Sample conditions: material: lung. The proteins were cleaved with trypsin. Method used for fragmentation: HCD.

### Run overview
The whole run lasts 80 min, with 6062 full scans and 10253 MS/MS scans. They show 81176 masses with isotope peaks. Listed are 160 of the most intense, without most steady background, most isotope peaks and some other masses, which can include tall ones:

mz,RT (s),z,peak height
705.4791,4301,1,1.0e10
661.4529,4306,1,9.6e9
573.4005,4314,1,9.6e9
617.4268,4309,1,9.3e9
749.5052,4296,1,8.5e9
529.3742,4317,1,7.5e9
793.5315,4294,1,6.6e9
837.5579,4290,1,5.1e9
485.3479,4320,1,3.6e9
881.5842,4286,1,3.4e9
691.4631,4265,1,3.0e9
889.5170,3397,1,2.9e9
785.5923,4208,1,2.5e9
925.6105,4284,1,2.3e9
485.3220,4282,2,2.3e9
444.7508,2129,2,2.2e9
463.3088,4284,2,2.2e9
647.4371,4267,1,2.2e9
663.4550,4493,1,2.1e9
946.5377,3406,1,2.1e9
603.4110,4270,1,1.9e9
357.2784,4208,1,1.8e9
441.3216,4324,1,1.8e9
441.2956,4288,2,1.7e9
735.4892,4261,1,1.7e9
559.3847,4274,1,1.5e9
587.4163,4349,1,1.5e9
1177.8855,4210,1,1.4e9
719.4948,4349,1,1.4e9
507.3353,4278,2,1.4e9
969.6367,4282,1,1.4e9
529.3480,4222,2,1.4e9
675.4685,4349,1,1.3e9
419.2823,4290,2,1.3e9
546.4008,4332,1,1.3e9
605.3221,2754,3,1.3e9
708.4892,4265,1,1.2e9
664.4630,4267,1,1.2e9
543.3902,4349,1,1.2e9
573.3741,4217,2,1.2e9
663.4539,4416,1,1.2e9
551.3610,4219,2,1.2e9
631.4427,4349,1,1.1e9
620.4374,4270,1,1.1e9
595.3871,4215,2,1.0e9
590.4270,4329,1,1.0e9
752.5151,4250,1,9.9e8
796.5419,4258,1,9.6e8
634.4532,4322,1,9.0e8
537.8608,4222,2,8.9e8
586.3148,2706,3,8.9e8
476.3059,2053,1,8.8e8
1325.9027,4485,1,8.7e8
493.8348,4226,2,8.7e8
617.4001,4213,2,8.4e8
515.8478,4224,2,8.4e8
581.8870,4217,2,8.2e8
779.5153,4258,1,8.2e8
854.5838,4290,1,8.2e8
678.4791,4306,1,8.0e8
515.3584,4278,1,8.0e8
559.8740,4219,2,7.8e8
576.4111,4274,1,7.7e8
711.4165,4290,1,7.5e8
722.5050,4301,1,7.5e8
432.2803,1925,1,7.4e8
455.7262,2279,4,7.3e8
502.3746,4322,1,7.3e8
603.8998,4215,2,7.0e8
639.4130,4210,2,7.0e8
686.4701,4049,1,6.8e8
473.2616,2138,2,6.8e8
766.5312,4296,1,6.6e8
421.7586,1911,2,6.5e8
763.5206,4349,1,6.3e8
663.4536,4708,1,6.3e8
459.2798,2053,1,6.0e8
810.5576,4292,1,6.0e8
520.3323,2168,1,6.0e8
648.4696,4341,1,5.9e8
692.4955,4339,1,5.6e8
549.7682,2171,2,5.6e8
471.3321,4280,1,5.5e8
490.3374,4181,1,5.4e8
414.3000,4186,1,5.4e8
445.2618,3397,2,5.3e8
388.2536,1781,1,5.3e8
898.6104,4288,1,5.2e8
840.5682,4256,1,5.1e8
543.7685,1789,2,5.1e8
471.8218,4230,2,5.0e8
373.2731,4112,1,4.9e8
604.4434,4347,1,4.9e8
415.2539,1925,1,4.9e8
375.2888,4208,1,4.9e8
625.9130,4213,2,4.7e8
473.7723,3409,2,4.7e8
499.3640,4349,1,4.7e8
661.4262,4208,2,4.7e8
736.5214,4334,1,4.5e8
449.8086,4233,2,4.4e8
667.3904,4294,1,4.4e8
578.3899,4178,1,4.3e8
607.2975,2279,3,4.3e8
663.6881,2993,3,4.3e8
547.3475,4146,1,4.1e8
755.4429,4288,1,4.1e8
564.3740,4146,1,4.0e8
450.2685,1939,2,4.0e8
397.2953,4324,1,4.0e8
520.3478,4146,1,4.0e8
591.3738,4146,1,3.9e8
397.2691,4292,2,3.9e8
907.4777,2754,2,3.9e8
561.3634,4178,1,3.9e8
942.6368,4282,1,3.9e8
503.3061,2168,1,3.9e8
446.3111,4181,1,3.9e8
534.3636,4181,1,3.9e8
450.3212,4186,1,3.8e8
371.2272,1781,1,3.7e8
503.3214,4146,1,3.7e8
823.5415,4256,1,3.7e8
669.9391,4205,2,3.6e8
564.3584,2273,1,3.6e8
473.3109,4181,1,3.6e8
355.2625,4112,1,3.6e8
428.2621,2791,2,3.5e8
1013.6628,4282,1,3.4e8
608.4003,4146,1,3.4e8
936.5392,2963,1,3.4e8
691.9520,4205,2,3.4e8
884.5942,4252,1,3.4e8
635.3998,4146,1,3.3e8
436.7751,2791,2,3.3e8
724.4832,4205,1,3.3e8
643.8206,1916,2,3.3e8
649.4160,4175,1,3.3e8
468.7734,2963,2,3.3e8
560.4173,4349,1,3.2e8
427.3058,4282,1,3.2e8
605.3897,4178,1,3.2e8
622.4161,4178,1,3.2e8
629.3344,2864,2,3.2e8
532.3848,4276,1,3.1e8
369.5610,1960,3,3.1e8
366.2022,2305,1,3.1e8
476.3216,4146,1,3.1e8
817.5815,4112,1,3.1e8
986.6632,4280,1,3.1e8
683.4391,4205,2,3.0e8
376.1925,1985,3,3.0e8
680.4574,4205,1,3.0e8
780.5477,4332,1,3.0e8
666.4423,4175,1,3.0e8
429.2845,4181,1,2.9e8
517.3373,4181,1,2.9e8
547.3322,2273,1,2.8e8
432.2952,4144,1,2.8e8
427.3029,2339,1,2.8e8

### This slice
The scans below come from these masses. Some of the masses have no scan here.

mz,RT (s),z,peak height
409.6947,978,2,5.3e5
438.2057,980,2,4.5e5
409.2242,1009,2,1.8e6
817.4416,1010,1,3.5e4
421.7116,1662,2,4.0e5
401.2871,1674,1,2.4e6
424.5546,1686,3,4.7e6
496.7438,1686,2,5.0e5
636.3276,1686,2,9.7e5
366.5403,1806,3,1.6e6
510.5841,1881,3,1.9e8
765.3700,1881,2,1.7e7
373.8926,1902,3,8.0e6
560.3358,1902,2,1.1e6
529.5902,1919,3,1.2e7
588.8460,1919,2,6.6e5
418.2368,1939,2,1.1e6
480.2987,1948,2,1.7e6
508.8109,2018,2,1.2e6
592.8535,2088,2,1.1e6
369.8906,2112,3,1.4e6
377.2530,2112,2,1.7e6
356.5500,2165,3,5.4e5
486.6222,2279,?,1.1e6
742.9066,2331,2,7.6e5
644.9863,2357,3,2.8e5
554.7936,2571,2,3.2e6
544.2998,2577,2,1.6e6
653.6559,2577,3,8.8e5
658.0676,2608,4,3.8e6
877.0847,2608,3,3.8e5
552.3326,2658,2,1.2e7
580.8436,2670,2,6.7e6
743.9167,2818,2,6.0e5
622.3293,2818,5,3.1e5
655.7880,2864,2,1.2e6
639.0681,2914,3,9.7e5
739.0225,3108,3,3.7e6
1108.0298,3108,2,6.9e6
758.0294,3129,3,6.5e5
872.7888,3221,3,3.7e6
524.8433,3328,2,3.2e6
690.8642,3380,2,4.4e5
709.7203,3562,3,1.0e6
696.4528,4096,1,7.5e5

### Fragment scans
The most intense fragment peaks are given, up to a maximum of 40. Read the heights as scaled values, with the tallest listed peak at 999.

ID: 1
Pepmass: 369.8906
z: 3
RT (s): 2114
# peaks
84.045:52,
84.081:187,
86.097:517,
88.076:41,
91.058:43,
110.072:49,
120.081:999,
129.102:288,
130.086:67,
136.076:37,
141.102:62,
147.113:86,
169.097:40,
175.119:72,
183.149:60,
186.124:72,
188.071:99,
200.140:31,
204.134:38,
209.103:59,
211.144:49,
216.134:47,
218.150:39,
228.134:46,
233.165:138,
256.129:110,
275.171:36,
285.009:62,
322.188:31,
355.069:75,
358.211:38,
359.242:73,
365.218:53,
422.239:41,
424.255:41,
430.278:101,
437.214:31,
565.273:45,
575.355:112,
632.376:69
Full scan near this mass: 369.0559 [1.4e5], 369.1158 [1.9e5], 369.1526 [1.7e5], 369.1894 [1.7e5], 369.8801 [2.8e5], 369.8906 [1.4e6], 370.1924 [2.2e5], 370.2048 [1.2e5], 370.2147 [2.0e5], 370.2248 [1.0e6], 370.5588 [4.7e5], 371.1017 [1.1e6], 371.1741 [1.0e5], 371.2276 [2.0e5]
Candidate sequences:
1. [+57.0215]-FLSKPIFAK (tentative)
2. FLSK[+57.0215]PIFAK (doubtful)
The peaks do not settle the modification site.
Assigned peaks for the first candidate: 147.113 -> y1; 218.150 -> y2; 365.218 -> y3; 575.355 -> y5; 129.102 -> y1-18; 130.086 -> y1-17; 200.140 -> y2-18; 183.149 -> internal-PI-28; 211.144 -> internal-PI; 216.134 -> internal-SK; 358.211 -> internal-PIF; 84.081 -> imm(K-17); 86.097 -> imm(L/I); 120.081 -> imm(F)

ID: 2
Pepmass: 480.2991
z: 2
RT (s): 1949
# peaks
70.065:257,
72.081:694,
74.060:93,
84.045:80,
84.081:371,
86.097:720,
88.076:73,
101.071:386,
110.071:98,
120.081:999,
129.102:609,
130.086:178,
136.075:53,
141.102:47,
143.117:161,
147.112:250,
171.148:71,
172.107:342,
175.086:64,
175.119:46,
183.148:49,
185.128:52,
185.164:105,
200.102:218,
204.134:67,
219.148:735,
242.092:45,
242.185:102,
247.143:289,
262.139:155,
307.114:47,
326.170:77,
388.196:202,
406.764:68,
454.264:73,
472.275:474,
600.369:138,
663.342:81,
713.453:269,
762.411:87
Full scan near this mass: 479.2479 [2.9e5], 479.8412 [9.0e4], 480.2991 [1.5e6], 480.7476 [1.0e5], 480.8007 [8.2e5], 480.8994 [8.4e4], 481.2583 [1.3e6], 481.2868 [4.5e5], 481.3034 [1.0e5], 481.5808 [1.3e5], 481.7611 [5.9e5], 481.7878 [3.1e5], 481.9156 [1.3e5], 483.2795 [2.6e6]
Candidate sequences:
1. FVIKPIDK (confident)
Assigned peaks: 147.112 -> y1; 262.139 -> y2; 472.275 -> y4; 600.369 -> y5; 713.453 -> y6; 406.764 -> y7^2+; 247.143 -> b2; 129.102 -> y1-18; 130.086 -> y1-17; 454.264 -> y4-18; 219.148 -> a2; 242.185 -> internal-IK; 326.170 -> internal-PID; 70.065 -> imm(P); 72.081 -> imm(V); 84.081 -> imm(K-17); 86.097 -> imm(L/I); 120.081 -> imm(F)

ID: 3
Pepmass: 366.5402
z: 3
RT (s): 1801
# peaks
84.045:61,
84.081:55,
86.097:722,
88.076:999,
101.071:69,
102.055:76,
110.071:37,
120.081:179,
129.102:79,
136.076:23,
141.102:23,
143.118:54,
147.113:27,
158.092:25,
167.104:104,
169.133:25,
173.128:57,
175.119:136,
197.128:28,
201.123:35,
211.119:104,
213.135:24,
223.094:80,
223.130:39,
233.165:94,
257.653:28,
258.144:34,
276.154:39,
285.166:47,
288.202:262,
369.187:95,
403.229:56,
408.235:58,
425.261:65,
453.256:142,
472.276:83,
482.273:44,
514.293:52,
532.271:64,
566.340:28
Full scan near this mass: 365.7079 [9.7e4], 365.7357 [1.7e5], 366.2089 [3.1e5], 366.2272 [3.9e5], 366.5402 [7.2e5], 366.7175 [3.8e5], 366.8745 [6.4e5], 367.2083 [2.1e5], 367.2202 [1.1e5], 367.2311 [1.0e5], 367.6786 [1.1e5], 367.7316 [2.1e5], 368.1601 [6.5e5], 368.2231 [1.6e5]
Candidate sequences:
1. [+57.0215]-ARPALEDLR (tentative)
Assigned peaks: 175.119 -> y1; 288.202 -> y2; 403.229 -> y3; 532.271 -> y4; 285.166 -> b2; 453.256 -> b4; 566.340 -> b5; 158.092 -> y1-17; 101.071 -> a1; 425.261 -> a4; 84.045 -> imm(E-18); 86.097 -> imm(L/I); 102.055 -> imm(E)

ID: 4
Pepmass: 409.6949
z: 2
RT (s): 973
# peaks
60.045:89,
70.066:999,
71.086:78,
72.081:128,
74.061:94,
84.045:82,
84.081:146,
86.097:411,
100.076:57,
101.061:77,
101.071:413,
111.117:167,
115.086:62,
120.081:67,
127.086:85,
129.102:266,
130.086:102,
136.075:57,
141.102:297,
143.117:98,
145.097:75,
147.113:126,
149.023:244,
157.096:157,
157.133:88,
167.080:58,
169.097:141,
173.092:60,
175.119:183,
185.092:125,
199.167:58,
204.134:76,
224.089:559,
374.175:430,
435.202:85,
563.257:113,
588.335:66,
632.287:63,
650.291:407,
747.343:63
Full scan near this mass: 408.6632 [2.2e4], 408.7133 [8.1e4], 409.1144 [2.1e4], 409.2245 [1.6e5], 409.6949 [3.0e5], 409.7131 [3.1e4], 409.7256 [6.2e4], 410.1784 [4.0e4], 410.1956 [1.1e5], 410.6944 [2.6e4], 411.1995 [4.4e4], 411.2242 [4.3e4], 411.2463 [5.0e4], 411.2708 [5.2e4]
Candidate sequences:
1. APSQMER (confident)
Assigned peaks: 175.119 -> y1; 435.202 -> y3; 563.257 -> y4; 650.291 -> y5; 747.343 -> y6; 374.175 -> y6^2+; 169.097 -> b2; 632.287 -> y5-18; 141.102 -> a2; 157.096 -> internal-PS-28; 167.080 -> internal-PS-18; 185.092 -> internal-PS; 60.045 -> imm(S); 70.066 -> imm(P); 84.045 -> imm(E-18); 101.071 -> imm(Q)

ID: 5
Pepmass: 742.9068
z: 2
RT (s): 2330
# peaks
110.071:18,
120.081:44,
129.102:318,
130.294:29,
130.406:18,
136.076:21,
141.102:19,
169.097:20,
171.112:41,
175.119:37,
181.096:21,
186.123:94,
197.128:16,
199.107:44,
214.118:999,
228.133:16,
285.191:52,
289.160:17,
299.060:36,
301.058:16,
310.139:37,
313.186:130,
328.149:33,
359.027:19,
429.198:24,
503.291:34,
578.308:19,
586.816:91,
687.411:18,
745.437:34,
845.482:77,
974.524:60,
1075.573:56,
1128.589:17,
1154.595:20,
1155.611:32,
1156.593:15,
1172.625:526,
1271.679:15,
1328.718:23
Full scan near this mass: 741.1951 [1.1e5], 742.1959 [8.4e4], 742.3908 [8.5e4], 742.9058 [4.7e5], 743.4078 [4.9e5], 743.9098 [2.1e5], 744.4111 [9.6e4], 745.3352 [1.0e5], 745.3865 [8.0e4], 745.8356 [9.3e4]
Candidate sequences:
1. [+57.0215]-VGVPTETGALTLNR (fairly confident)
Assigned peaks: 175.119 -> y1; 289.160 -> y2; 503.291 -> y4; 687.411 -> y6; 845.482 -> y8; 974.524 -> y9; 1075.573 -> y10; 1172.625 -> y11; 586.816 -> y11^2+; 1328.718 -> y13; 214.118 -> b2; 313.186 -> b3; 578.308 -> y11-17^2+; 129.102 -> a1; 186.123 -> a2; 285.191 -> a3; 171.112 -> internal-PT-28; 181.096 -> internal-PT-18; 197.128 -> internal-VP; 199.107 -> internal-PT; 228.133 -> internal-LN; 310.139 -> internal-PTE-18; 328.149 -> internal-PTE; 429.198 -> internal-PTET

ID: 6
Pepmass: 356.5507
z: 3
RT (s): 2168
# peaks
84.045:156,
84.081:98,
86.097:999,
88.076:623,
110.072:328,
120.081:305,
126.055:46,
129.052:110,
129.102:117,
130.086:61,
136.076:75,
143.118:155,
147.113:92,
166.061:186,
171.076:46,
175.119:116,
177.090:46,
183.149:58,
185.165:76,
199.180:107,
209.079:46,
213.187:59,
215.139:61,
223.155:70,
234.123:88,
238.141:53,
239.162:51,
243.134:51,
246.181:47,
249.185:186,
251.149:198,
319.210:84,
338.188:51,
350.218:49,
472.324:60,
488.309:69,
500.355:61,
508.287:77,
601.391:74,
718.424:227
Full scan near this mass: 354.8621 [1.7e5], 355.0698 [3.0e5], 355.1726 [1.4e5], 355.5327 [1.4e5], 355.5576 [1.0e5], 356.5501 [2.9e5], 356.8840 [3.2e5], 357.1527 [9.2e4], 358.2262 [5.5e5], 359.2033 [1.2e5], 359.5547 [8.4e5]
Candidate sequences:
1. VIHPLGLYR (leaning)
Assigned peaks: 175.119 -> y1; 508.287 -> y4; 718.424 -> y6; 350.218 -> b3; 185.165 -> a2; 86.097 -> imm(L/I); 110.072 -> imm(H); 136.076 -> imm(Y)

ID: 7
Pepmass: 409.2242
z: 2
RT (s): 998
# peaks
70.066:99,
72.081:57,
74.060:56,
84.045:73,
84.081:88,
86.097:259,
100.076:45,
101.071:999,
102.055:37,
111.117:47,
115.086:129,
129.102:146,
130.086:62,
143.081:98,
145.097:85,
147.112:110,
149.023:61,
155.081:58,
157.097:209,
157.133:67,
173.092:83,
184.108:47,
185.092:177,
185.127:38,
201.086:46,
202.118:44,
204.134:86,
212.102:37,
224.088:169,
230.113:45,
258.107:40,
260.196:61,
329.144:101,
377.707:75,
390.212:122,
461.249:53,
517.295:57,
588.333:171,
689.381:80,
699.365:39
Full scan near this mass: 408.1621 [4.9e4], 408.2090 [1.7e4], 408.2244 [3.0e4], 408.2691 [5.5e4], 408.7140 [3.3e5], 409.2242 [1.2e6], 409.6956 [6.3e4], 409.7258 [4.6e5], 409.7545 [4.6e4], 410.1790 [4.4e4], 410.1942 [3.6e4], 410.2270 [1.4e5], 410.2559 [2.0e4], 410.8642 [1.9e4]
Candidate sequences:
1. ATGAEALGK (confident)
Assigned peaks: 147.112 -> y1; 204.134 -> y2; 517.295 -> y5; 588.333 -> y6; 173.092 -> b2; 230.113 -> b3; 129.102 -> y1-18; 130.086 -> y1-17; 155.081 -> b2-18; 212.102 -> b3-18; 145.097 -> a2; 202.118 -> a3; 258.107 -> internal-GAE; 329.144 -> internal-GAEA; 74.060 -> imm(T); 84.045 -> imm(E-18); 84.081 -> imm(K-17); 86.097 -> imm(L/I); 102.055 -> imm(E)

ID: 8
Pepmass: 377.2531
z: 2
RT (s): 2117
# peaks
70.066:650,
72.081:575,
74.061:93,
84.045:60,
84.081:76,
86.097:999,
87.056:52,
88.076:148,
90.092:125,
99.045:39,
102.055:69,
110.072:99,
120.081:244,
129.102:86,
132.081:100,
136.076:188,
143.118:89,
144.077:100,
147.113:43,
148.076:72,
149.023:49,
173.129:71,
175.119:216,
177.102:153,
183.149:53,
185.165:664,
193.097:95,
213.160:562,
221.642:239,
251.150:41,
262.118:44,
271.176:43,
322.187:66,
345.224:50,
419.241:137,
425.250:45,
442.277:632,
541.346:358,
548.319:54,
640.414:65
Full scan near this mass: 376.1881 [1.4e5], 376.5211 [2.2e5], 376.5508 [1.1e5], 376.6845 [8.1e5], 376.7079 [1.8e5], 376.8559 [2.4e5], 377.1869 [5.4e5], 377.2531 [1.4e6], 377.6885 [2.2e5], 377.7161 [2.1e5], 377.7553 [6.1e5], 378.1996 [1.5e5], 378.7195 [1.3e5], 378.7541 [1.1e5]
Candidate sequences:
1. LVVPLGR (confident)
Assigned peaks: 175.119 -> y1; 345.224 -> y3; 442.277 -> y4; 221.642 -> y4^2+; 541.346 -> y5; 271.176 -> y5^2+; 640.414 -> y6; 213.160 -> b2; 425.250 -> y4-17; 185.165 -> a2; 70.066 -> imm(P); 72.081 -> imm(V); 86.097 -> imm(L/I)

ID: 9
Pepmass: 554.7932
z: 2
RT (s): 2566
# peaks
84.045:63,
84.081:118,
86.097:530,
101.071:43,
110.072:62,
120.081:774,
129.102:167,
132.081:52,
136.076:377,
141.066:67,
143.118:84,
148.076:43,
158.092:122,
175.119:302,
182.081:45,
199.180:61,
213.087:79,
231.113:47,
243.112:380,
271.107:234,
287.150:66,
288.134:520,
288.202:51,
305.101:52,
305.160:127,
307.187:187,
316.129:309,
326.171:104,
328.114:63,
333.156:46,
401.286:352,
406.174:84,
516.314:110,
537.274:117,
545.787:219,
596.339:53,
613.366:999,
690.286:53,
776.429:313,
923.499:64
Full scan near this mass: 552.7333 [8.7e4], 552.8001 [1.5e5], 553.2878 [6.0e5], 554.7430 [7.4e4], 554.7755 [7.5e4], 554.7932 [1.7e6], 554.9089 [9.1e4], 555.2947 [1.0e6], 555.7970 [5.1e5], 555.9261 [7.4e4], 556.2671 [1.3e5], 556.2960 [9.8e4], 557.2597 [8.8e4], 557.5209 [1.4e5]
Candidate sequences:
1. [+57.0215]-QFYPDLIR (fairly confident)
Assigned peaks: 175.119 -> y1; 288.202 -> y2; 401.286 -> y3; 516.314 -> y4; 613.366 -> y5; 307.187 -> y5^2+; 776.429 -> y6; 923.499 -> y7; 333.156 -> b2; 596.339 -> y5-17; 316.129 -> b2-17; 690.286 -> b5-18; 158.092 -> a1; 305.160 -> a2; 545.787 -> parent-18^2+; 213.087 -> internal-PD; 326.171 -> internal-PDL; 84.045 -> imm(Q-17); 86.097 -> imm(L/I); 101.071 -> imm(Q); 120.081 -> imm(F); 136.076 -> imm(Y)

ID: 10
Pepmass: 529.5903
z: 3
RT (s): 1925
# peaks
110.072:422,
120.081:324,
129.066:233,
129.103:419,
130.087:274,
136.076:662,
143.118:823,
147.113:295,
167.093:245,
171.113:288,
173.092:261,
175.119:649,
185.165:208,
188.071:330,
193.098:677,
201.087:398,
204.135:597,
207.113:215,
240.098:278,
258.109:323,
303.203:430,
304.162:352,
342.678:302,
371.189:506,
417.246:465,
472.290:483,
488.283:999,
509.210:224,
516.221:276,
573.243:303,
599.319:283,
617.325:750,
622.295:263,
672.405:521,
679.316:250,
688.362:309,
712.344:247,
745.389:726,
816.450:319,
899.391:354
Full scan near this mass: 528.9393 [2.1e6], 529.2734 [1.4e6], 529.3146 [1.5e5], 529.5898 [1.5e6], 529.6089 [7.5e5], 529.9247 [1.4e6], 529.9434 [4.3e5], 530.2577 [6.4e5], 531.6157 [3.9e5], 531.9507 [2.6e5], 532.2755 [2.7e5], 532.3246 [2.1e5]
Candidate sequences:
1. [+57.0215]-IGGHGAEYGAEALER (leaning)
2. IGGH[+57.0215]GAEYGAEALER (doubtful)
The peaks do not settle the modification site.
Assigned peaks for the first candidate: 175.119 -> y1; 304.162 -> y2; 417.246 -> y3; 488.283 -> y4; 617.325 -> y5; 688.362 -> y6; 745.389 -> y7; 171.113 -> b1; 679.316 -> b7; 599.319 -> y5-18; 143.118 -> a1; 129.066 -> internal-GA; 173.092 -> internal-AE-28; 201.087 -> internal-AE; 240.098 -> internal-GAE-18; 258.109 -> internal-GAE; 110.072 -> imm(H); 136.076 -> imm(Y)

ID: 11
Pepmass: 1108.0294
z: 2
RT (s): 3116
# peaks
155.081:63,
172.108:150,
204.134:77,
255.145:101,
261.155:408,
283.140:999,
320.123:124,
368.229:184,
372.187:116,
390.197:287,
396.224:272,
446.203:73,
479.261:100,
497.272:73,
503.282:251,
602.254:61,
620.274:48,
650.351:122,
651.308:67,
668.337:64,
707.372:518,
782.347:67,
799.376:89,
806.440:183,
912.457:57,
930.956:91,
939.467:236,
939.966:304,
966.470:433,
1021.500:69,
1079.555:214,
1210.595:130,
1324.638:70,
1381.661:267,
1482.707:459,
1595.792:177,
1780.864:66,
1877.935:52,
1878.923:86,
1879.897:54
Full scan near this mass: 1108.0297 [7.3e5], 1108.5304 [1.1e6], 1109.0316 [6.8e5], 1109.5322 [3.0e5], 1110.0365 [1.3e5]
Candidate sequences:
1. SSYPGQITGNMIC[+57.0215]VGFLEGGK (confident)
Assigned peaks: 204.134 -> y2; 261.155 -> y3; 390.197 -> y4; 503.282 -> y5; 650.351 -> y6; 707.372 -> y7; 806.440 -> y8; 966.470 -> y9; 1079.555 -> y10; 1210.595 -> y11; 1324.638 -> y12; 1381.661 -> y13; 1482.707 -> y14; 1595.792 -> y15; 1780.864 -> y17; 1877.935 -> y18; 939.467 -> y18^2+; 372.187 -> y4-18; 930.956 -> y18-17^2+; 320.123 -> b3-18; 602.254 -> b6-18; 155.081 -> internal-PG; 283.140 -> internal-PGQ; 396.224 -> internal-PGQI; 446.203 -> internal-YPGQ; 497.272 -> internal-PGQIT; 939.966 -> y18^2+ isotope; 1878.923 -> y18 isotope

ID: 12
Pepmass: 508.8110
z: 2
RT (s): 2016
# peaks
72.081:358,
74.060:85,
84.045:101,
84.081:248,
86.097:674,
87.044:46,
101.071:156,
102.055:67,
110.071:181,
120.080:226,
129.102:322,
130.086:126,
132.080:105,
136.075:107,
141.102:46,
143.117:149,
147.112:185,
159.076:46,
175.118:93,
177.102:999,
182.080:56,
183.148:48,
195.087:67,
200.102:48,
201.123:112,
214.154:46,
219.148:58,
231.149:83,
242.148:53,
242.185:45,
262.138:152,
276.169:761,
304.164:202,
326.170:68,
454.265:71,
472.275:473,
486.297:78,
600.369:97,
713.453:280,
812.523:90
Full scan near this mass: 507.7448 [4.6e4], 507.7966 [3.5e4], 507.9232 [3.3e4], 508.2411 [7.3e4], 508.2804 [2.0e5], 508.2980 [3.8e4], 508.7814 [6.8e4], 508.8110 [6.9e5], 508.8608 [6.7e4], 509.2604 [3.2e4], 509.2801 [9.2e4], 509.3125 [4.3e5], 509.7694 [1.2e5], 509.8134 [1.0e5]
Against scan 2, the neutral mass is about 57.02 Da heavier. The peaks in common include that scan's y1, y2, y4, y5 and y6. Shifted by that mass: that scan's b2 to 304.164.
Candidate sequences:
1. [+57.0215]-FVIKPIDK (fairly confident)
Assigned peaks: 147.112 -> y1; 262.138 -> y2; 472.275 -> y4; 600.369 -> y5; 713.453 -> y6; 812.523 -> y7; 304.164 -> b2; 129.102 -> y1-18; 130.086 -> y1-17; 454.265 -> y4-18; 177.102 -> a1; 276.169 -> a2; 242.185 -> internal-IK; 326.170 -> internal-PID; 72.081 -> imm(V); 84.081 -> imm(K-17); 86.097 -> imm(L/I); 120.080 -> imm(F)

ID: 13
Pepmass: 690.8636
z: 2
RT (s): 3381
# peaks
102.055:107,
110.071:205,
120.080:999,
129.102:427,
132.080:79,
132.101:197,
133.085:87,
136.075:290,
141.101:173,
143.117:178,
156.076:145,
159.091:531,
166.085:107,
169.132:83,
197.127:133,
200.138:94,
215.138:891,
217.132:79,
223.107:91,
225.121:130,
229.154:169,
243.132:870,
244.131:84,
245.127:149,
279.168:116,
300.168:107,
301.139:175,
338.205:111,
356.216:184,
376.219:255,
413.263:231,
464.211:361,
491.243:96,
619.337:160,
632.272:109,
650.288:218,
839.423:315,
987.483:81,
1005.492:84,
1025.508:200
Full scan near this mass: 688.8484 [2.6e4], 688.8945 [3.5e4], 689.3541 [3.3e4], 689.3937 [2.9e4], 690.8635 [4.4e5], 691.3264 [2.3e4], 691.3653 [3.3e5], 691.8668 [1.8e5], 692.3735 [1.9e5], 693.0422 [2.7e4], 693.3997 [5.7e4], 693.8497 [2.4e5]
Candidate sequences:
1. ELLWGYKDPFL (confident)
Assigned peaks: 132.101 -> y1; 279.168 -> y2; 376.219 -> y3; 491.243 -> y4; 619.337 -> y5; 839.423 -> y7; 1025.508 -> y8; 243.132 -> b2; 356.216 -> b3; 1005.492 -> b8; 225.121 -> b2-18; 338.205 -> b3-18; 987.483 -> b8-18; 102.055 -> a1; 215.138 -> a2; 217.132 -> internal-PF-28; 245.127 -> internal-PF; 300.168 -> internal-LW; 464.211 -> internal-GYKD; 120.080 -> imm(F); 136.075 -> imm(Y); 159.091 -> imm(W)

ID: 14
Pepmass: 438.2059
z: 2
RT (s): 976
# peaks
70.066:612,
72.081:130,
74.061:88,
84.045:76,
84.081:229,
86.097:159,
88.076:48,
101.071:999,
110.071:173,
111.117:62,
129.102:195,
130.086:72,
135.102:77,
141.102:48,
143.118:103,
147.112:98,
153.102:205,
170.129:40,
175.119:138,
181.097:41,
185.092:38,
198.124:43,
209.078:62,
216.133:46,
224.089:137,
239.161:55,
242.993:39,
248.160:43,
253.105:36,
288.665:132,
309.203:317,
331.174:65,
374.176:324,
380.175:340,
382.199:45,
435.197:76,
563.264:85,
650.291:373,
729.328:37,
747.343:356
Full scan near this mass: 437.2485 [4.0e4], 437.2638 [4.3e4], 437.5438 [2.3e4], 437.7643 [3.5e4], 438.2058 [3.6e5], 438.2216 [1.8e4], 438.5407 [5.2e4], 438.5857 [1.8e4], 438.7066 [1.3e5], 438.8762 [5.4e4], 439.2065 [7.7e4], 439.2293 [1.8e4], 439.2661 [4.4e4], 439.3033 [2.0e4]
Compared with scan 4, this peptide measures about 57.02 Da heavier. The peaks in common include scan 4's y1, y3, y4, y5, y6 and y6^2+.
Candidate sequences:
1. [+57.0215]-APSQMER (fairly confident)
Assigned peaks: 175.119 -> y1; 435.197 -> y3; 563.264 -> y4; 650.291 -> y5; 747.343 -> y6; 374.176 -> y6^2+; 729.328 -> y6-18; 101.071 -> a1; 198.124 -> a2; 185.092 -> internal-PS; 70.066 -> imm(P); 84.045 -> imm(E-18)

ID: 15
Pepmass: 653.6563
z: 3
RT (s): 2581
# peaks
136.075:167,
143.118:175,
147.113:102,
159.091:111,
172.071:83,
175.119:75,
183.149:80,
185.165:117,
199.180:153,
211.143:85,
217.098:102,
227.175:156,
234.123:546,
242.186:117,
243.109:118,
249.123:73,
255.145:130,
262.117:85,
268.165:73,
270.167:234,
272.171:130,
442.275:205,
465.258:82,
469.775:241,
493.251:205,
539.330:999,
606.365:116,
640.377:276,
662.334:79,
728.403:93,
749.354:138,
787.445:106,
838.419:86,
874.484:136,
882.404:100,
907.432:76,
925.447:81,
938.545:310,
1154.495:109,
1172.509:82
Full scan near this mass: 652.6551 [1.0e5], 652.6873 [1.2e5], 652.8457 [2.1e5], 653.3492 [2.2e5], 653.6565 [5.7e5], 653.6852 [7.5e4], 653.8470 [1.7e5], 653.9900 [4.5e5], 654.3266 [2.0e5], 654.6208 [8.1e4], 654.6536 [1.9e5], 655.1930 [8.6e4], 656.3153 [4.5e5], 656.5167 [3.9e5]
Candidate sequences:
1. [+57.0215]-GGALHPTFSC[+57.0215]SFTPGLPR (leaning)
Assigned peaks: 175.119 -> y1; 272.171 -> y2; 442.275 -> y4; 539.330 -> y5; 270.167 -> y5^2+; 640.377 -> y6; 787.445 -> y7; 874.484 -> y8; 172.071 -> b2; 243.109 -> b3; 493.251 -> b5; 838.419 -> b8; 925.447 -> b9; 1172.509 -> b11; 255.145 -> y2-17; 907.432 -> b9-18; 1154.495 -> b11-18; 465.258 -> a5; 183.149 -> internal-LP-28; 211.143 -> internal-LP; 249.123 -> internal-TF; 268.165 -> internal-PGL

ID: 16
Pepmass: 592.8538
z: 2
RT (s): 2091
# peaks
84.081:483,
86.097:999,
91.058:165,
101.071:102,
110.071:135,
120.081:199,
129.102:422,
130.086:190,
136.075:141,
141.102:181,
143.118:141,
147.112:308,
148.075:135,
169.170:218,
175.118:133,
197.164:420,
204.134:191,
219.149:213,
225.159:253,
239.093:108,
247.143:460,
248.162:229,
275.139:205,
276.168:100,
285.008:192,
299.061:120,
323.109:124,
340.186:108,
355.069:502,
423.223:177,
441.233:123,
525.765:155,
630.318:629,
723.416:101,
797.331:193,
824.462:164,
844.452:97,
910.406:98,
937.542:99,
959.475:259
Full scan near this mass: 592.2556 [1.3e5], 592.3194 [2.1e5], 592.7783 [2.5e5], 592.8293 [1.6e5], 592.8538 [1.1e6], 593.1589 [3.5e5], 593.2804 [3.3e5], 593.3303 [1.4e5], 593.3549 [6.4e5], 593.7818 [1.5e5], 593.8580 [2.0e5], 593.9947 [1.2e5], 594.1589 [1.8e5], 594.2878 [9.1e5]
Candidate sequences:
1. [+57.0215]-RPELGITLTK (doubtful)
2. RPE[+57.0215]LGITLTK (doubtful)
The peaks do not settle the modification site.
Assigned peaks for the first candidate: 147.112 -> y1; 248.162 -> y2; 723.416 -> b6; 824.462 -> b7; 937.542 -> b8; 129.102 -> y1-18; 130.086 -> y1-17; 340.186 -> internal-PEL; 84.081 -> imm(K-17); 86.097 -> imm(L/I)

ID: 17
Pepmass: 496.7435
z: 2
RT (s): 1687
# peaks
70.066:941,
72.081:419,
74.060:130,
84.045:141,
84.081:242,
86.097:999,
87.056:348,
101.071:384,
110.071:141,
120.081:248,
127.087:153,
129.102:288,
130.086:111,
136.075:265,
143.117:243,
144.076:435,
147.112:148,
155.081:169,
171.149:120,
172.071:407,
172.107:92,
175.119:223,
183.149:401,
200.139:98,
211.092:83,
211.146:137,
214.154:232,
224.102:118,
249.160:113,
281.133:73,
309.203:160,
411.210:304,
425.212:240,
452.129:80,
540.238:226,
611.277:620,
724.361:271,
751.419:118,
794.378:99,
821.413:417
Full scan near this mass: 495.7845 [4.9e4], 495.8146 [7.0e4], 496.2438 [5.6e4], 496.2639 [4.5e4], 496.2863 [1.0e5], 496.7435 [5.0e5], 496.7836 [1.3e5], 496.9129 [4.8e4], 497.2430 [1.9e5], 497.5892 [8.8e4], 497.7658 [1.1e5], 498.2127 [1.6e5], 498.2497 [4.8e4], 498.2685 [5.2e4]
Candidate sequences:
1. [+57.0215]-GGPLADSYR (leaning)
Assigned peaks: 175.119 -> y1; 425.212 -> y3; 540.238 -> y4; 611.277 -> y5; 724.361 -> y6; 821.413 -> y7; 411.210 -> y7^2+; 172.071 -> b2; 87.056 -> a1; 144.076 -> a2; 127.087 -> internal-GP-28; 155.081 -> internal-GP; 183.149 -> internal-PL-28; 211.146 -> internal-PL; 70.066 -> imm(P); 86.097 -> imm(L/I); 136.075 -> imm(Y)

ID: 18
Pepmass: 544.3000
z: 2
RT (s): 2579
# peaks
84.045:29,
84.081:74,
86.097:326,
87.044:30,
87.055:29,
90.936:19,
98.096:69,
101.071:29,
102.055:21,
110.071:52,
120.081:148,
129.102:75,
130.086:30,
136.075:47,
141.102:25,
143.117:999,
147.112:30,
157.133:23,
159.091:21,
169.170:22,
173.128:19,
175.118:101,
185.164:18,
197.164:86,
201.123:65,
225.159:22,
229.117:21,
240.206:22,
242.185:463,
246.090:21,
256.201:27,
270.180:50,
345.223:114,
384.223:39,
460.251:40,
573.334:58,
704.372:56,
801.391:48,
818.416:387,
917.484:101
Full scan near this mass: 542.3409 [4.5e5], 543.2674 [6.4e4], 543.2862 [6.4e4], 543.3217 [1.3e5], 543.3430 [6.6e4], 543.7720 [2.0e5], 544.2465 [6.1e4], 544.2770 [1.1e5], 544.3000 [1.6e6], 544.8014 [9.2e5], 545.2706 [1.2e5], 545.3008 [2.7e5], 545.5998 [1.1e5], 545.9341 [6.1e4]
Candidate sequences:
1. [+57.0215]-LVNMLDAVR (fairly confident)
Assigned peaks: 175.118 -> y1; 345.223 -> y3; 460.251 -> y4; 573.334 -> y5; 704.372 -> y6; 818.416 -> y7; 917.484 -> y8; 270.180 -> b2; 384.223 -> b3; 801.391 -> y7-17; 143.117 -> a1; 242.185 -> a2; 201.123 -> internal-LD-28; 229.117 -> internal-LD; 246.090 -> internal-NM; 86.097 -> imm(L/I); 87.055 -> imm(N)

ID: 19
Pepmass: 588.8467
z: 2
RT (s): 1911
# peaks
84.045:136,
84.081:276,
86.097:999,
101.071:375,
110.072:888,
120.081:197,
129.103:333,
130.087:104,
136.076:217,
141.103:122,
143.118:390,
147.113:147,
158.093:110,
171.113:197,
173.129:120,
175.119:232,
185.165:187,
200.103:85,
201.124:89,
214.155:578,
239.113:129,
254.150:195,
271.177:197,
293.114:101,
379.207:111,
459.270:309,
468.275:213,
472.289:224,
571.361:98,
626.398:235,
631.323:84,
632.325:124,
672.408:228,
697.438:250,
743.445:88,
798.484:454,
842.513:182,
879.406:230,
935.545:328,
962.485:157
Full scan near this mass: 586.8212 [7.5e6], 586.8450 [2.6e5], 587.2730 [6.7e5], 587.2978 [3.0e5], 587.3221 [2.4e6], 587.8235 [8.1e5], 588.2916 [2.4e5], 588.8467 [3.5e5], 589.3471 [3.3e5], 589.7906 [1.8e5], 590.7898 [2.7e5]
Candidate sequences:
1. [+57.0215]-ALHTAPIQLR (tentative)
Assigned peaks: 175.119 -> y1; 626.398 -> y5; 697.438 -> y6; 798.484 -> y7; 935.545 -> y8; 468.275 -> y8^2+; 379.207 -> b3; 158.093 -> y1-17; 271.177 -> y2-17; 459.270 -> y8-18^2+; 101.071 -> a1; 214.155 -> a2; 239.113 -> internal-HT; 84.045 -> imm(Q-17); 86.097 -> imm(L/I); 110.072 -> imm(H)

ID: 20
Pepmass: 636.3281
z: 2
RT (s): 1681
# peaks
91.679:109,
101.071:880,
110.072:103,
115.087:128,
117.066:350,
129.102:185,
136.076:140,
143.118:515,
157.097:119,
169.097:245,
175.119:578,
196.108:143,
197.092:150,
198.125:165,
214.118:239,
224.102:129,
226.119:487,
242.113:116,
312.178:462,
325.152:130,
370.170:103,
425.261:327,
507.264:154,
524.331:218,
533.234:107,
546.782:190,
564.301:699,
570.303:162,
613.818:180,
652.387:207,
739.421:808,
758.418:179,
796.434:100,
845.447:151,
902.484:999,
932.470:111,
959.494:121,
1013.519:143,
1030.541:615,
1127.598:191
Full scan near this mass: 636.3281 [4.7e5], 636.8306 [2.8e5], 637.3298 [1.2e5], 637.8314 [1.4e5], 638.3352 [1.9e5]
Candidate sequences:
1. [+57.0215]-SPQYSQVIHR (fairly confident)
Assigned peaks: 175.119 -> y1; 312.178 -> y2; 425.261 -> y3; 524.331 -> y4; 652.387 -> y5; 739.421 -> y6; 902.484 -> y7; 1030.541 -> y8; 1127.598 -> y9; 564.301 -> y9^2+; 242.113 -> b2; 370.170 -> b3; 533.234 -> b4; 1013.519 -> y8-17; 507.264 -> y8-17^2+; 224.102 -> b2-18; 117.066 -> a1; 214.118 -> a2; 198.125 -> internal-PQ-28; 226.119 -> internal-PQ; 101.071 -> imm(Q); 110.072 -> imm(H); 136.076 -> imm(Y)

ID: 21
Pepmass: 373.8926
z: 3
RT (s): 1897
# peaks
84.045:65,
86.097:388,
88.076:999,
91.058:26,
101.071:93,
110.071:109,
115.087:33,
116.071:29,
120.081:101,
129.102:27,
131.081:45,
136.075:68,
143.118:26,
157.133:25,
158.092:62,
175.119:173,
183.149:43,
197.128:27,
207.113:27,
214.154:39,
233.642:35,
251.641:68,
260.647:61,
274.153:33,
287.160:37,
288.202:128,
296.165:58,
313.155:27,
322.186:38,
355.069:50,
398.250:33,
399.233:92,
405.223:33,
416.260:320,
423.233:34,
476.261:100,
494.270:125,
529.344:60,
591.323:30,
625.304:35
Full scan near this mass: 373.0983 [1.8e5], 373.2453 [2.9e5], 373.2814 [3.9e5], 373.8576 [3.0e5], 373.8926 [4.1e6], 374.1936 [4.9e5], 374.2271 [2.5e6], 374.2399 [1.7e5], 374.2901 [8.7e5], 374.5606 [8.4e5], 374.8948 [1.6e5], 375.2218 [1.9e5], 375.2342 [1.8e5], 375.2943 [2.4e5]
Candidate sequences:
1. ALHTAPIQLR (confident)
Assigned peaks: 175.119 -> y1; 288.202 -> y2; 416.260 -> y3; 529.344 -> y4; 322.186 -> b3; 423.233 -> b4; 494.270 -> b5; 591.323 -> b6; 296.165 -> b6^2+; 158.092 -> y1-17; 398.250 -> y3-18; 399.233 -> y3-17; 405.223 -> b4-18; 476.261 -> b5-18; 287.160 -> b6-18^2+; 157.133 -> a2; 84.045 -> imm(Q-17); 86.097 -> imm(L/I); 101.071 -> imm(Q); 110.071 -> imm(H)

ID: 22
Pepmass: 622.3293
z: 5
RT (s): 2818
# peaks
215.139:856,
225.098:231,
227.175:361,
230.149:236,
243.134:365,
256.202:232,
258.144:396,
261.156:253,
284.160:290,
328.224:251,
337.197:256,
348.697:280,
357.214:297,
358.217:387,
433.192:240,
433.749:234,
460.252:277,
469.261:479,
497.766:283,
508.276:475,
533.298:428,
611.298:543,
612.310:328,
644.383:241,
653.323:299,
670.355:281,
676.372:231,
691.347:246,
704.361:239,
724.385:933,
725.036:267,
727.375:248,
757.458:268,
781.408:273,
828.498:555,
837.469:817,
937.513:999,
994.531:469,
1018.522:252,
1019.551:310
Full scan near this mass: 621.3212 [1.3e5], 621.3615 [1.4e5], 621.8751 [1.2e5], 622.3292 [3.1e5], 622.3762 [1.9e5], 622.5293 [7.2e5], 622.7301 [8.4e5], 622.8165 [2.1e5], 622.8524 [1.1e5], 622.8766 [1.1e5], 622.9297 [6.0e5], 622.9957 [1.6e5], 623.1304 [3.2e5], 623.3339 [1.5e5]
Candidate sequences:
1. LLSHC[+57.0215]LLVTLASH[+57.0215]HPADFTPAVHASLDK (doubtful)
2. LLSHC[+57.0215]LLVTLASHH[+57.0215]PADFTPAVHASLDK (doubtful)
The peaks do not settle the modification site.
Assigned peaks for the first candidate: 533.298 -> y5; 670.355 -> y6; 937.513 -> y9; 469.261 -> y9^2+; 653.323 -> y18^3+; 227.175 -> b2; 611.298 -> b5; 724.385 -> b6; 837.469 -> b7; 357.214 -> y3-18; 258.144 -> y5-18^2+; 460.252 -> y9-18^2+; 215.139 -> internal-TL; 225.098 -> internal-SH

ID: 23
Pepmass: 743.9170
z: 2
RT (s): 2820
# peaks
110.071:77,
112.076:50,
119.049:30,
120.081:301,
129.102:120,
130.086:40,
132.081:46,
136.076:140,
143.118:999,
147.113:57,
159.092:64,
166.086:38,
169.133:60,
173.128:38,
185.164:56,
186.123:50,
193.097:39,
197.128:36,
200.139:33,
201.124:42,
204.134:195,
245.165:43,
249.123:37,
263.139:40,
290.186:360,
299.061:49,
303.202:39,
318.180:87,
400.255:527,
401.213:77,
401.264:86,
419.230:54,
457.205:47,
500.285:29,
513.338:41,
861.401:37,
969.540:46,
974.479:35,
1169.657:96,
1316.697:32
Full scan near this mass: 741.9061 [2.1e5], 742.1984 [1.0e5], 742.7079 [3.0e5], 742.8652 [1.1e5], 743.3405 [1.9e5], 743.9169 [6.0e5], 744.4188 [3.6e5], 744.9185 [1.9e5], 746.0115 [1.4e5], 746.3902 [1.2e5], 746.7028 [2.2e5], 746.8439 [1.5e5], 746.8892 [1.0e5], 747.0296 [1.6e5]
Candidate sequences:
1. [+57.0215]-IFTVDNNLLPVGK (leaning)
Assigned peaks: 147.113 -> y1; 204.134 -> y2; 303.202 -> y3; 400.255 -> y4; 513.338 -> y5; 969.540 -> y9; 1169.657 -> y11; 318.180 -> b2; 419.230 -> b3; 861.401 -> b7; 974.479 -> b8; 129.102 -> y1-18; 130.086 -> y1-17; 186.123 -> y2-18; 401.213 -> b3-18; 500.285 -> b4-18; 143.118 -> a1; 290.186 -> a2; 169.133 -> internal-PV-28; 173.128 -> internal-TV-28; 197.128 -> internal-PV; 201.124 -> internal-TV; 249.123 -> internal-FT; 457.205 -> internal-DNNL; 120.081 -> imm(F)

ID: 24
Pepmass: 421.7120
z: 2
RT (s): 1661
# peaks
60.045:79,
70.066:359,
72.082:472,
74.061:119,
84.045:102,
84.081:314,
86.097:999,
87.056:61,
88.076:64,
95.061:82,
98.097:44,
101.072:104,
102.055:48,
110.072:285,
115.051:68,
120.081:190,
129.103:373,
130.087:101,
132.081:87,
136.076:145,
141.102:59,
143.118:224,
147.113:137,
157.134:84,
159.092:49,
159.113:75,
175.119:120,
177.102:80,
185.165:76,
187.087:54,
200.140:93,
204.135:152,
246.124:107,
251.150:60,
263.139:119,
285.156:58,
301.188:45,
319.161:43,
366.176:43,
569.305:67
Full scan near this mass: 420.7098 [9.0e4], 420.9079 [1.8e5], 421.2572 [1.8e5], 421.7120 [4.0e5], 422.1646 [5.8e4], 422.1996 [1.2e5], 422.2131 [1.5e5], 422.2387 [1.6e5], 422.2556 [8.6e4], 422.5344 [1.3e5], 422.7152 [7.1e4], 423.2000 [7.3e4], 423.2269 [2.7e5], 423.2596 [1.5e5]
Candidate sequences:
1. SWHLDGK (leaning)
Assigned peaks: 147.113 -> y1; 204.135 -> y2; 319.161 -> y3; 569.305 -> y5; 285.156 -> y5^2+; 129.103 -> y1-18; 130.087 -> y1-17; 60.045 -> a1; 246.124 -> a2; 366.176 -> internal-HLD; 84.081 -> imm(K-17); 86.097 -> imm(L/I); 110.072 -> imm(H); 159.092 -> imm(W)

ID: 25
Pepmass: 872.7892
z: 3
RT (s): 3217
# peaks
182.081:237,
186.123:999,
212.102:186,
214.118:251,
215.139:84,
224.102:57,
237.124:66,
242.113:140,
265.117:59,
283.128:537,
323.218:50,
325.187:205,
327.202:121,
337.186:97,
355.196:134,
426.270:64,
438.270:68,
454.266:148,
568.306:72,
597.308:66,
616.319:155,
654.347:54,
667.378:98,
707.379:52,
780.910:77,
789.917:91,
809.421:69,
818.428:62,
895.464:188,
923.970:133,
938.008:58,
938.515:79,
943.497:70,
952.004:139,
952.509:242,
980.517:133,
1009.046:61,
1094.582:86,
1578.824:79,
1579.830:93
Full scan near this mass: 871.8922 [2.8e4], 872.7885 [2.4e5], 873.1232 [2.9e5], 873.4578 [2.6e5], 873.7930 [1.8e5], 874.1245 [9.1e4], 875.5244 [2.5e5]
Candidate sequences:
1. LEHAAKQAAASATQ[+0.9840]TIAAAQHAASAPK as its M+1 isotope (doubtful)
2. LEHAAKQ[+0.9840]AAASATQTIAAAQHAASAPK as its M+1 isotope (doubtful)
Assigned peaks for the first candidate: 809.421 -> y8; 568.306 -> y12^2+; 895.464 -> b19-17^2+; 215.139 -> a2

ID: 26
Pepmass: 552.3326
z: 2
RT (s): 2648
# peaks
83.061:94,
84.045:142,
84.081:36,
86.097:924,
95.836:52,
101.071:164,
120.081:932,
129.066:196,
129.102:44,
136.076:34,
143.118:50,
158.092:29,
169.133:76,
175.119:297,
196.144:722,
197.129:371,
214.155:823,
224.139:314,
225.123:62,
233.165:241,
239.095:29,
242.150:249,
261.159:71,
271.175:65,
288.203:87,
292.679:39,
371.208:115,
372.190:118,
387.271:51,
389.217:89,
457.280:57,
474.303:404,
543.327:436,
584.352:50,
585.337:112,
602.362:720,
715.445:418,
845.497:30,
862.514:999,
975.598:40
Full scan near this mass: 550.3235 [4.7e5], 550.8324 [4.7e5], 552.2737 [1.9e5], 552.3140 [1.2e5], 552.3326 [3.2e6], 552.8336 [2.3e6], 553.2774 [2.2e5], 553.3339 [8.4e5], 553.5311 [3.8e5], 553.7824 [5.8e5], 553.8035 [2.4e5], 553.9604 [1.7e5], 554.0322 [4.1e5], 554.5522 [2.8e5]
Candidate sequences:
1. QIFIQSVIR (confident)
Assigned peaks: 175.119 -> y1; 288.203 -> y2; 387.271 -> y3; 474.303 -> y4; 602.362 -> y5; 715.445 -> y6; 862.514 -> y7; 975.598 -> y8; 242.150 -> b2; 389.217 -> b3; 158.092 -> y1-17; 271.175 -> y2-17; 457.280 -> y4-17; 584.352 -> y5-18; 585.337 -> y5-17; 292.679 -> y5-18^2+; 224.139 -> b2-18; 225.123 -> b2-17; 371.208 -> b3-18; 372.190 -> b3-17; 101.071 -> a1; 214.155 -> a2; 543.327 -> parent-18^2+; 233.165 -> internal-IF-28; 261.159 -> internal-IF; 84.045 -> imm(Q-17); 86.097 -> imm(L/I); 120.081 -> imm(F)

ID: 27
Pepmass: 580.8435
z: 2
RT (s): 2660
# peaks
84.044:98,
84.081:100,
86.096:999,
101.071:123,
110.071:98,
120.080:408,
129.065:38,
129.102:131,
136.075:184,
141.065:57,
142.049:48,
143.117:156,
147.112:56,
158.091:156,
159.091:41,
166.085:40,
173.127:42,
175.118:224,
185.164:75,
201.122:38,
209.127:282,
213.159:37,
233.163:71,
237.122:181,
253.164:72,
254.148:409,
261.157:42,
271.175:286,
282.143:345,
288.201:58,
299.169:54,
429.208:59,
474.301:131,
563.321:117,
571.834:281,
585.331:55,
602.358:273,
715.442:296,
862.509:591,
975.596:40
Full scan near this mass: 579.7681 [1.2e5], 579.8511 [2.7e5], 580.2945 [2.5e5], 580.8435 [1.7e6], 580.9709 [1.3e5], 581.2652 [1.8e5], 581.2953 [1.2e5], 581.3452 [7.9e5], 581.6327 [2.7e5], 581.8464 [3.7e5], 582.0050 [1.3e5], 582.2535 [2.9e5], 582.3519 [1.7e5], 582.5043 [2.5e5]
Relative to scan 26, this peptide measures about 57.02 Da heavier. Shared peaks include scan 26's y1, y2, y4, y5, y6, y7 and y8. Moved by the same mass: that scan's b2 to 299.169.
Candidate sequences:
1. [+57.0215]-QIFIQSVIR (leaning)
Assigned peaks: 175.118 -> y1; 288.201 -> y2; 474.301 -> y4; 602.358 -> y5; 715.442 -> y6; 862.509 -> y7; 975.596 -> y8; 299.169 -> b2; 585.331 -> y5-17; 282.143 -> b2-17; 429.208 -> b3-17; 158.091 -> a1; 271.175 -> a2; 571.834 -> parent-18^2+; 185.164 -> internal-VI-28; 213.159 -> internal-VI; 233.163 -> internal-IF-28; 261.157 -> internal-IF; 84.044 -> imm(Q-17); 86.096 -> imm(L/I); 101.071 -> imm(Q); 120.080 -> imm(F)

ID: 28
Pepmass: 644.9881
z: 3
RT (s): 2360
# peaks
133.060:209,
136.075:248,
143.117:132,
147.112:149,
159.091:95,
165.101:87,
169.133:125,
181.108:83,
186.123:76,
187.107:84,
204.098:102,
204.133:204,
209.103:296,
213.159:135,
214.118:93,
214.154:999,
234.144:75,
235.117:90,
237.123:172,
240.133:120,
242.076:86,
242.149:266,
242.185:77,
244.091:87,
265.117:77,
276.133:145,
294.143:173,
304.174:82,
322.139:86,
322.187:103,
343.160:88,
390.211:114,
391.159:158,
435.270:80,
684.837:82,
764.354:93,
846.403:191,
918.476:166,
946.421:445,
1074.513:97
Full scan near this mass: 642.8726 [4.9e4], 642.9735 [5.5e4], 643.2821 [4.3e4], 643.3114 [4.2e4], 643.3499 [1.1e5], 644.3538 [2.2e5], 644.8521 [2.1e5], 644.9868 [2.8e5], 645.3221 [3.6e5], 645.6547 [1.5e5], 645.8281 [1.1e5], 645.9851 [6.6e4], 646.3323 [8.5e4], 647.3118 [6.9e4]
Candidate sequences:
1. [+57.0215]-ALFQDVQKPSQDEWGK (doubtful)
Assigned peaks: 147.112 -> y1; 204.133 -> y2; 390.211 -> y3; 946.421 -> y8; 1074.513 -> y9; 846.403 -> y14^2+; 242.149 -> b2; 186.123 -> y2-18; 187.107 -> y2-17; 764.354 -> y13-17^2+; 214.154 -> a2; 244.091 -> internal-QD; 276.133 -> internal-FQ; 343.160 -> internal-QDV; 391.159 -> internal-FQD; 159.091 -> imm(W)

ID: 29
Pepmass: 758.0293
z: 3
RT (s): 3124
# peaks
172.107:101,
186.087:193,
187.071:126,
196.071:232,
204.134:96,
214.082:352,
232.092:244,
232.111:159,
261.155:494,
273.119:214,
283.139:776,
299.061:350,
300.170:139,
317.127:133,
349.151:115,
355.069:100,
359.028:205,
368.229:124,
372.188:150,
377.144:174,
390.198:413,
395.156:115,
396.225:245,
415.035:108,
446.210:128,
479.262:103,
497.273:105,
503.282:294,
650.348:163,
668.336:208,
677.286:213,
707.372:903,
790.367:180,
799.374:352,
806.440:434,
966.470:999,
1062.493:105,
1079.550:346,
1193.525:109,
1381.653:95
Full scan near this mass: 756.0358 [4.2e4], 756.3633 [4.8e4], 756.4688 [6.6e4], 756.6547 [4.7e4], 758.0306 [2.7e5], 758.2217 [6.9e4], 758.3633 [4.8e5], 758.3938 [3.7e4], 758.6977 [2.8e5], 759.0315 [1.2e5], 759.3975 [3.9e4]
Compared with scan 11, this peptide measures about 57.02 Da heavier. Shared peaks include scan 11's y4, y5, y6, y7, y8, y9, y10 and y13.
Candidate sequences:
1. [+57.0215]-SSYPGQITGNMIC[+57.0215]VGFLEGGK (leaning)
Assigned peaks: 204.134 -> y2; 261.155 -> y3; 390.198 -> y4; 503.282 -> y5; 650.348 -> y6; 707.372 -> y7; 806.440 -> y8; 966.470 -> y9; 1079.550 -> y10; 1381.653 -> y13; 232.092 -> b2; 395.156 -> b3; 677.286 -> b6; 790.367 -> b7; 1062.493 -> b10; 1193.525 -> b11; 372.188 -> y4-18; 214.082 -> b2-18; 377.144 -> b3-18; 186.087 -> internal-GQ; 187.071 -> internal-EG; 273.119 -> internal-TGN; 283.139 -> internal-PGQ; 317.127 -> internal-C[+57.0215]VG; 396.225 -> internal-PGQI; 497.273 -> internal-PGQIT

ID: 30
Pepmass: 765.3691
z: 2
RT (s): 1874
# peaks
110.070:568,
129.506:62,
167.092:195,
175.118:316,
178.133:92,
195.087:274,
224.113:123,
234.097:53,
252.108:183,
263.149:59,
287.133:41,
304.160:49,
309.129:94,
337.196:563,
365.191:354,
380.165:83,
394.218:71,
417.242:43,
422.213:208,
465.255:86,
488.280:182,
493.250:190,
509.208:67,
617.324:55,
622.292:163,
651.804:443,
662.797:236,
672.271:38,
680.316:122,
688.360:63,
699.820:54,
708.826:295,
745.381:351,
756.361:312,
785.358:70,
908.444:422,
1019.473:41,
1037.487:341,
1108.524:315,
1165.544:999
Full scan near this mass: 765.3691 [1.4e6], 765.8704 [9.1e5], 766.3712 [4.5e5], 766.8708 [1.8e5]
Candidate sequences:
1. IGGHGAEYGAEALER (confident)
Assigned peaks: 175.118 -> y1; 304.160 -> y2; 417.242 -> y3; 488.280 -> y4; 617.324 -> y5; 688.360 -> y6; 745.381 -> y7; 908.444 -> y8; 1037.487 -> y9; 1108.524 -> y10; 1165.544 -> y11; 651.804 -> y12^2+; 680.316 -> y13^2+; 708.826 -> y14^2+; 365.191 -> b4; 422.213 -> b5; 493.250 -> b6; 622.292 -> b7; 785.358 -> b8; 287.133 -> y2-17; 1019.473 -> y9-18; 699.820 -> y14-18^2+; 337.196 -> a4; 394.218 -> a5; 465.255 -> a6; 756.361 -> parent-18^2+; 167.092 -> internal-GH-28; 195.087 -> internal-GH; 252.108 -> internal-GGH; 309.129 -> internal-GGHG; 110.070 -> imm(H)

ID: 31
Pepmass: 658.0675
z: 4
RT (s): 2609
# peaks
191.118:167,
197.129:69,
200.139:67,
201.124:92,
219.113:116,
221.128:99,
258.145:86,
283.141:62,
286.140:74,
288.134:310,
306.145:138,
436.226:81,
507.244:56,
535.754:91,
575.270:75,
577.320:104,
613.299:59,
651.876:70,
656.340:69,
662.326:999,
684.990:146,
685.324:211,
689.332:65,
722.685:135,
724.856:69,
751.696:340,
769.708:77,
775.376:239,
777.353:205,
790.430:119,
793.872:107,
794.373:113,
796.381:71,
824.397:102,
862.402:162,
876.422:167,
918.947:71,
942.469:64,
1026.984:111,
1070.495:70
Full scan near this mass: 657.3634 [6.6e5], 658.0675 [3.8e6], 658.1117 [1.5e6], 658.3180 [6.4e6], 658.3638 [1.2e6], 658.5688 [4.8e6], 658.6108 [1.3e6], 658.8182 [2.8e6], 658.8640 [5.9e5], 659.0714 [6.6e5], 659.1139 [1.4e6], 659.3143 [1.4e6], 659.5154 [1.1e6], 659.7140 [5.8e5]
Candidate sequences:
1. GTFASLSELHC[+57.0215]DKLH[+57.0215]VDPENFR (fairly confident)
Assigned peaks: 436.226 -> y3; 283.141 -> y4^2+; 662.326 -> y5; 777.353 -> y6; 876.422 -> y7; 1070.495 -> y8; 535.754 -> y8^2+; 656.340 -> y10^2+; 793.872 -> y12^2+; 862.402 -> y13^2+; 575.270 -> y13^3+; 918.947 -> y14^2+; 1026.984 -> y16^2+; 684.990 -> y16^3+; 722.685 -> y17^3+; 751.696 -> y18^3+; 775.376 -> y19^3+; 824.397 -> y20^3+; 306.145 -> b3; 288.134 -> b3-18; 191.118 -> internal-FA-28; 201.124 -> internal-SL; 219.113 -> internal-FA; 685.324 -> y16^3+ isotope; 794.373 -> y12^2+ isotope

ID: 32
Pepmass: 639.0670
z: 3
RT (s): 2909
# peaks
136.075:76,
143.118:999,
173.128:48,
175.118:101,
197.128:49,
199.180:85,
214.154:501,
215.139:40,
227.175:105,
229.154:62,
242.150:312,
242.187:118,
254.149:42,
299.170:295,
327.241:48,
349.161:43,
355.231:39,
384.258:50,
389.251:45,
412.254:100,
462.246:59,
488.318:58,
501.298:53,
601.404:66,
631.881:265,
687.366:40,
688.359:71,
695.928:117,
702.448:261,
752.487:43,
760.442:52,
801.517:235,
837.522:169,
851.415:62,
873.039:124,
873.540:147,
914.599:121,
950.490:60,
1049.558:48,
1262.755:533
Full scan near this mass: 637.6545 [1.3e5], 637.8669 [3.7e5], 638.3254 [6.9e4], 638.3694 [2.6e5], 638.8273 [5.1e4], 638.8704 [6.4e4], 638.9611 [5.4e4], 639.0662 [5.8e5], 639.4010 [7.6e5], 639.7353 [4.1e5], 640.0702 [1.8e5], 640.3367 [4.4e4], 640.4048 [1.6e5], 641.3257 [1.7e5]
Candidate sequences:
1. [+57.0215]-LAGLLKPGGHLVTLVTLR (fairly confident)
Assigned peaks: 175.118 -> y1; 389.251 -> y3; 488.318 -> y4; 601.404 -> y5; 702.448 -> y6; 801.517 -> y7; 914.599 -> y8; 1262.755 -> y12; 631.881 -> y12^2+; 695.928 -> y13^2+; 837.522 -> y16^2+; 873.039 -> y17^2+; 242.150 -> b2; 299.170 -> b3; 412.254 -> b4; 501.298 -> b10^2+; 143.118 -> a1; 214.154 -> a2; 384.258 -> a4; 197.128 -> internal-TL-18; 199.180 -> internal-LL-28; 215.139 -> internal-TL; 227.175 -> internal-LL; 242.187 -> internal-LK; 349.161 -> internal-PGGH; 355.231 -> internal-AGLL; 462.246 -> internal-PGGHL; 873.540 -> y17^2+ isotope

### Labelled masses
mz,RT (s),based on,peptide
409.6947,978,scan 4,APSQMER
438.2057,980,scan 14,[+57.0215]-APSQMER
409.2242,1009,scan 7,ATGAEALGK
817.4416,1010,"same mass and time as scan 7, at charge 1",ATGAEALGK
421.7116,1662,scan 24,SWHLDGK (uncertain)
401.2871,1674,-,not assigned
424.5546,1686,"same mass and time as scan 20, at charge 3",[+57.0215]-SPQYSQVIHR
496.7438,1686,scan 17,[+57.0215]-GGPLADSYR (uncertain)
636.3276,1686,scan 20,[+57.0215]-SPQYSQVIHR
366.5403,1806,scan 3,[+57.0215]-ARPALEDLR (only a guess)
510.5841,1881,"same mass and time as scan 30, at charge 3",IGGHGAEYGAEALER
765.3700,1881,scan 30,IGGHGAEYGAEALER
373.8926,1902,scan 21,ALHTAPIQLR
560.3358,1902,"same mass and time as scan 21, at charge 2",ALHTAPIQLR
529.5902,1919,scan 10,[+57.0215]-IGGHGAEYGAEALER (uncertain)
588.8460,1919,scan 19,[+57.0215]-ALHTAPIQLR (uncertain)
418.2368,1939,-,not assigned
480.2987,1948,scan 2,FVIKPIDK
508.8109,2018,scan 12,[+57.0215]-FVIKPIDK
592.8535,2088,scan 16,[+57.0215]-RPELGITLTK (only a guess)
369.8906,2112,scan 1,[+57.0215]-FLSKPIFAK (uncertain)
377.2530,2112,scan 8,LVVPLGR
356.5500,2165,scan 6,VIHPLGLYR (uncertain)
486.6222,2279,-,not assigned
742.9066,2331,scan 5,[+57.0215]-VGVPTETGALTLNR
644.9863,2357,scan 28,[+57.0215]-ALFQDVQKPSQDEWGK (only a guess)
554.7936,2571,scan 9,[+57.0215]-QFYPDLIR
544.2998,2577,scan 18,[+57.0215]-LVNMLDAVR
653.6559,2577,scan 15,[+57.0215]-GGALHPTFSC[+57.0215]SFTPGLPR (uncertain)
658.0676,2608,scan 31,GTFASLSELHC[+57.0215]DKLH[+57.0215]VDPENFR
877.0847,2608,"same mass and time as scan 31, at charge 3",GTFASLSELHC[+57.0215]DKLH[+57.0215]VDPENFR
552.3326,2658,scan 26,QIFIQSVIR
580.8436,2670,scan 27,[+57.0215]-QIFIQSVIR (uncertain)
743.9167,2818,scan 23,[+57.0215]-IFTVDNNLLPVGK (uncertain)
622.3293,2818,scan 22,LLSHC[+57.0215]LLVTLASH[+57.0215]HPADFTPAVHASLDK (only a guess)
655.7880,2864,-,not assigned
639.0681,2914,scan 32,[+57.0215]-LAGLLKPGGHLVTLVTLR
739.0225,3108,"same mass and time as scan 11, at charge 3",SSYPGQITGNMIC[+57.0215]VGFLEGGK
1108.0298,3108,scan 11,SSYPGQITGNMIC[+57.0215]VGFLEGGK
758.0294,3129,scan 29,[+57.0215]-SSYPGQITGNMIC[+57.0215]VGFLEGGK (uncertain)
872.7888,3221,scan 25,LEHAAKQAAASATQ[+0.9840]TIAAAQHAASAPK as its M+1 isotope (only a guess)
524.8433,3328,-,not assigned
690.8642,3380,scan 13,ELLWGYKDPFL
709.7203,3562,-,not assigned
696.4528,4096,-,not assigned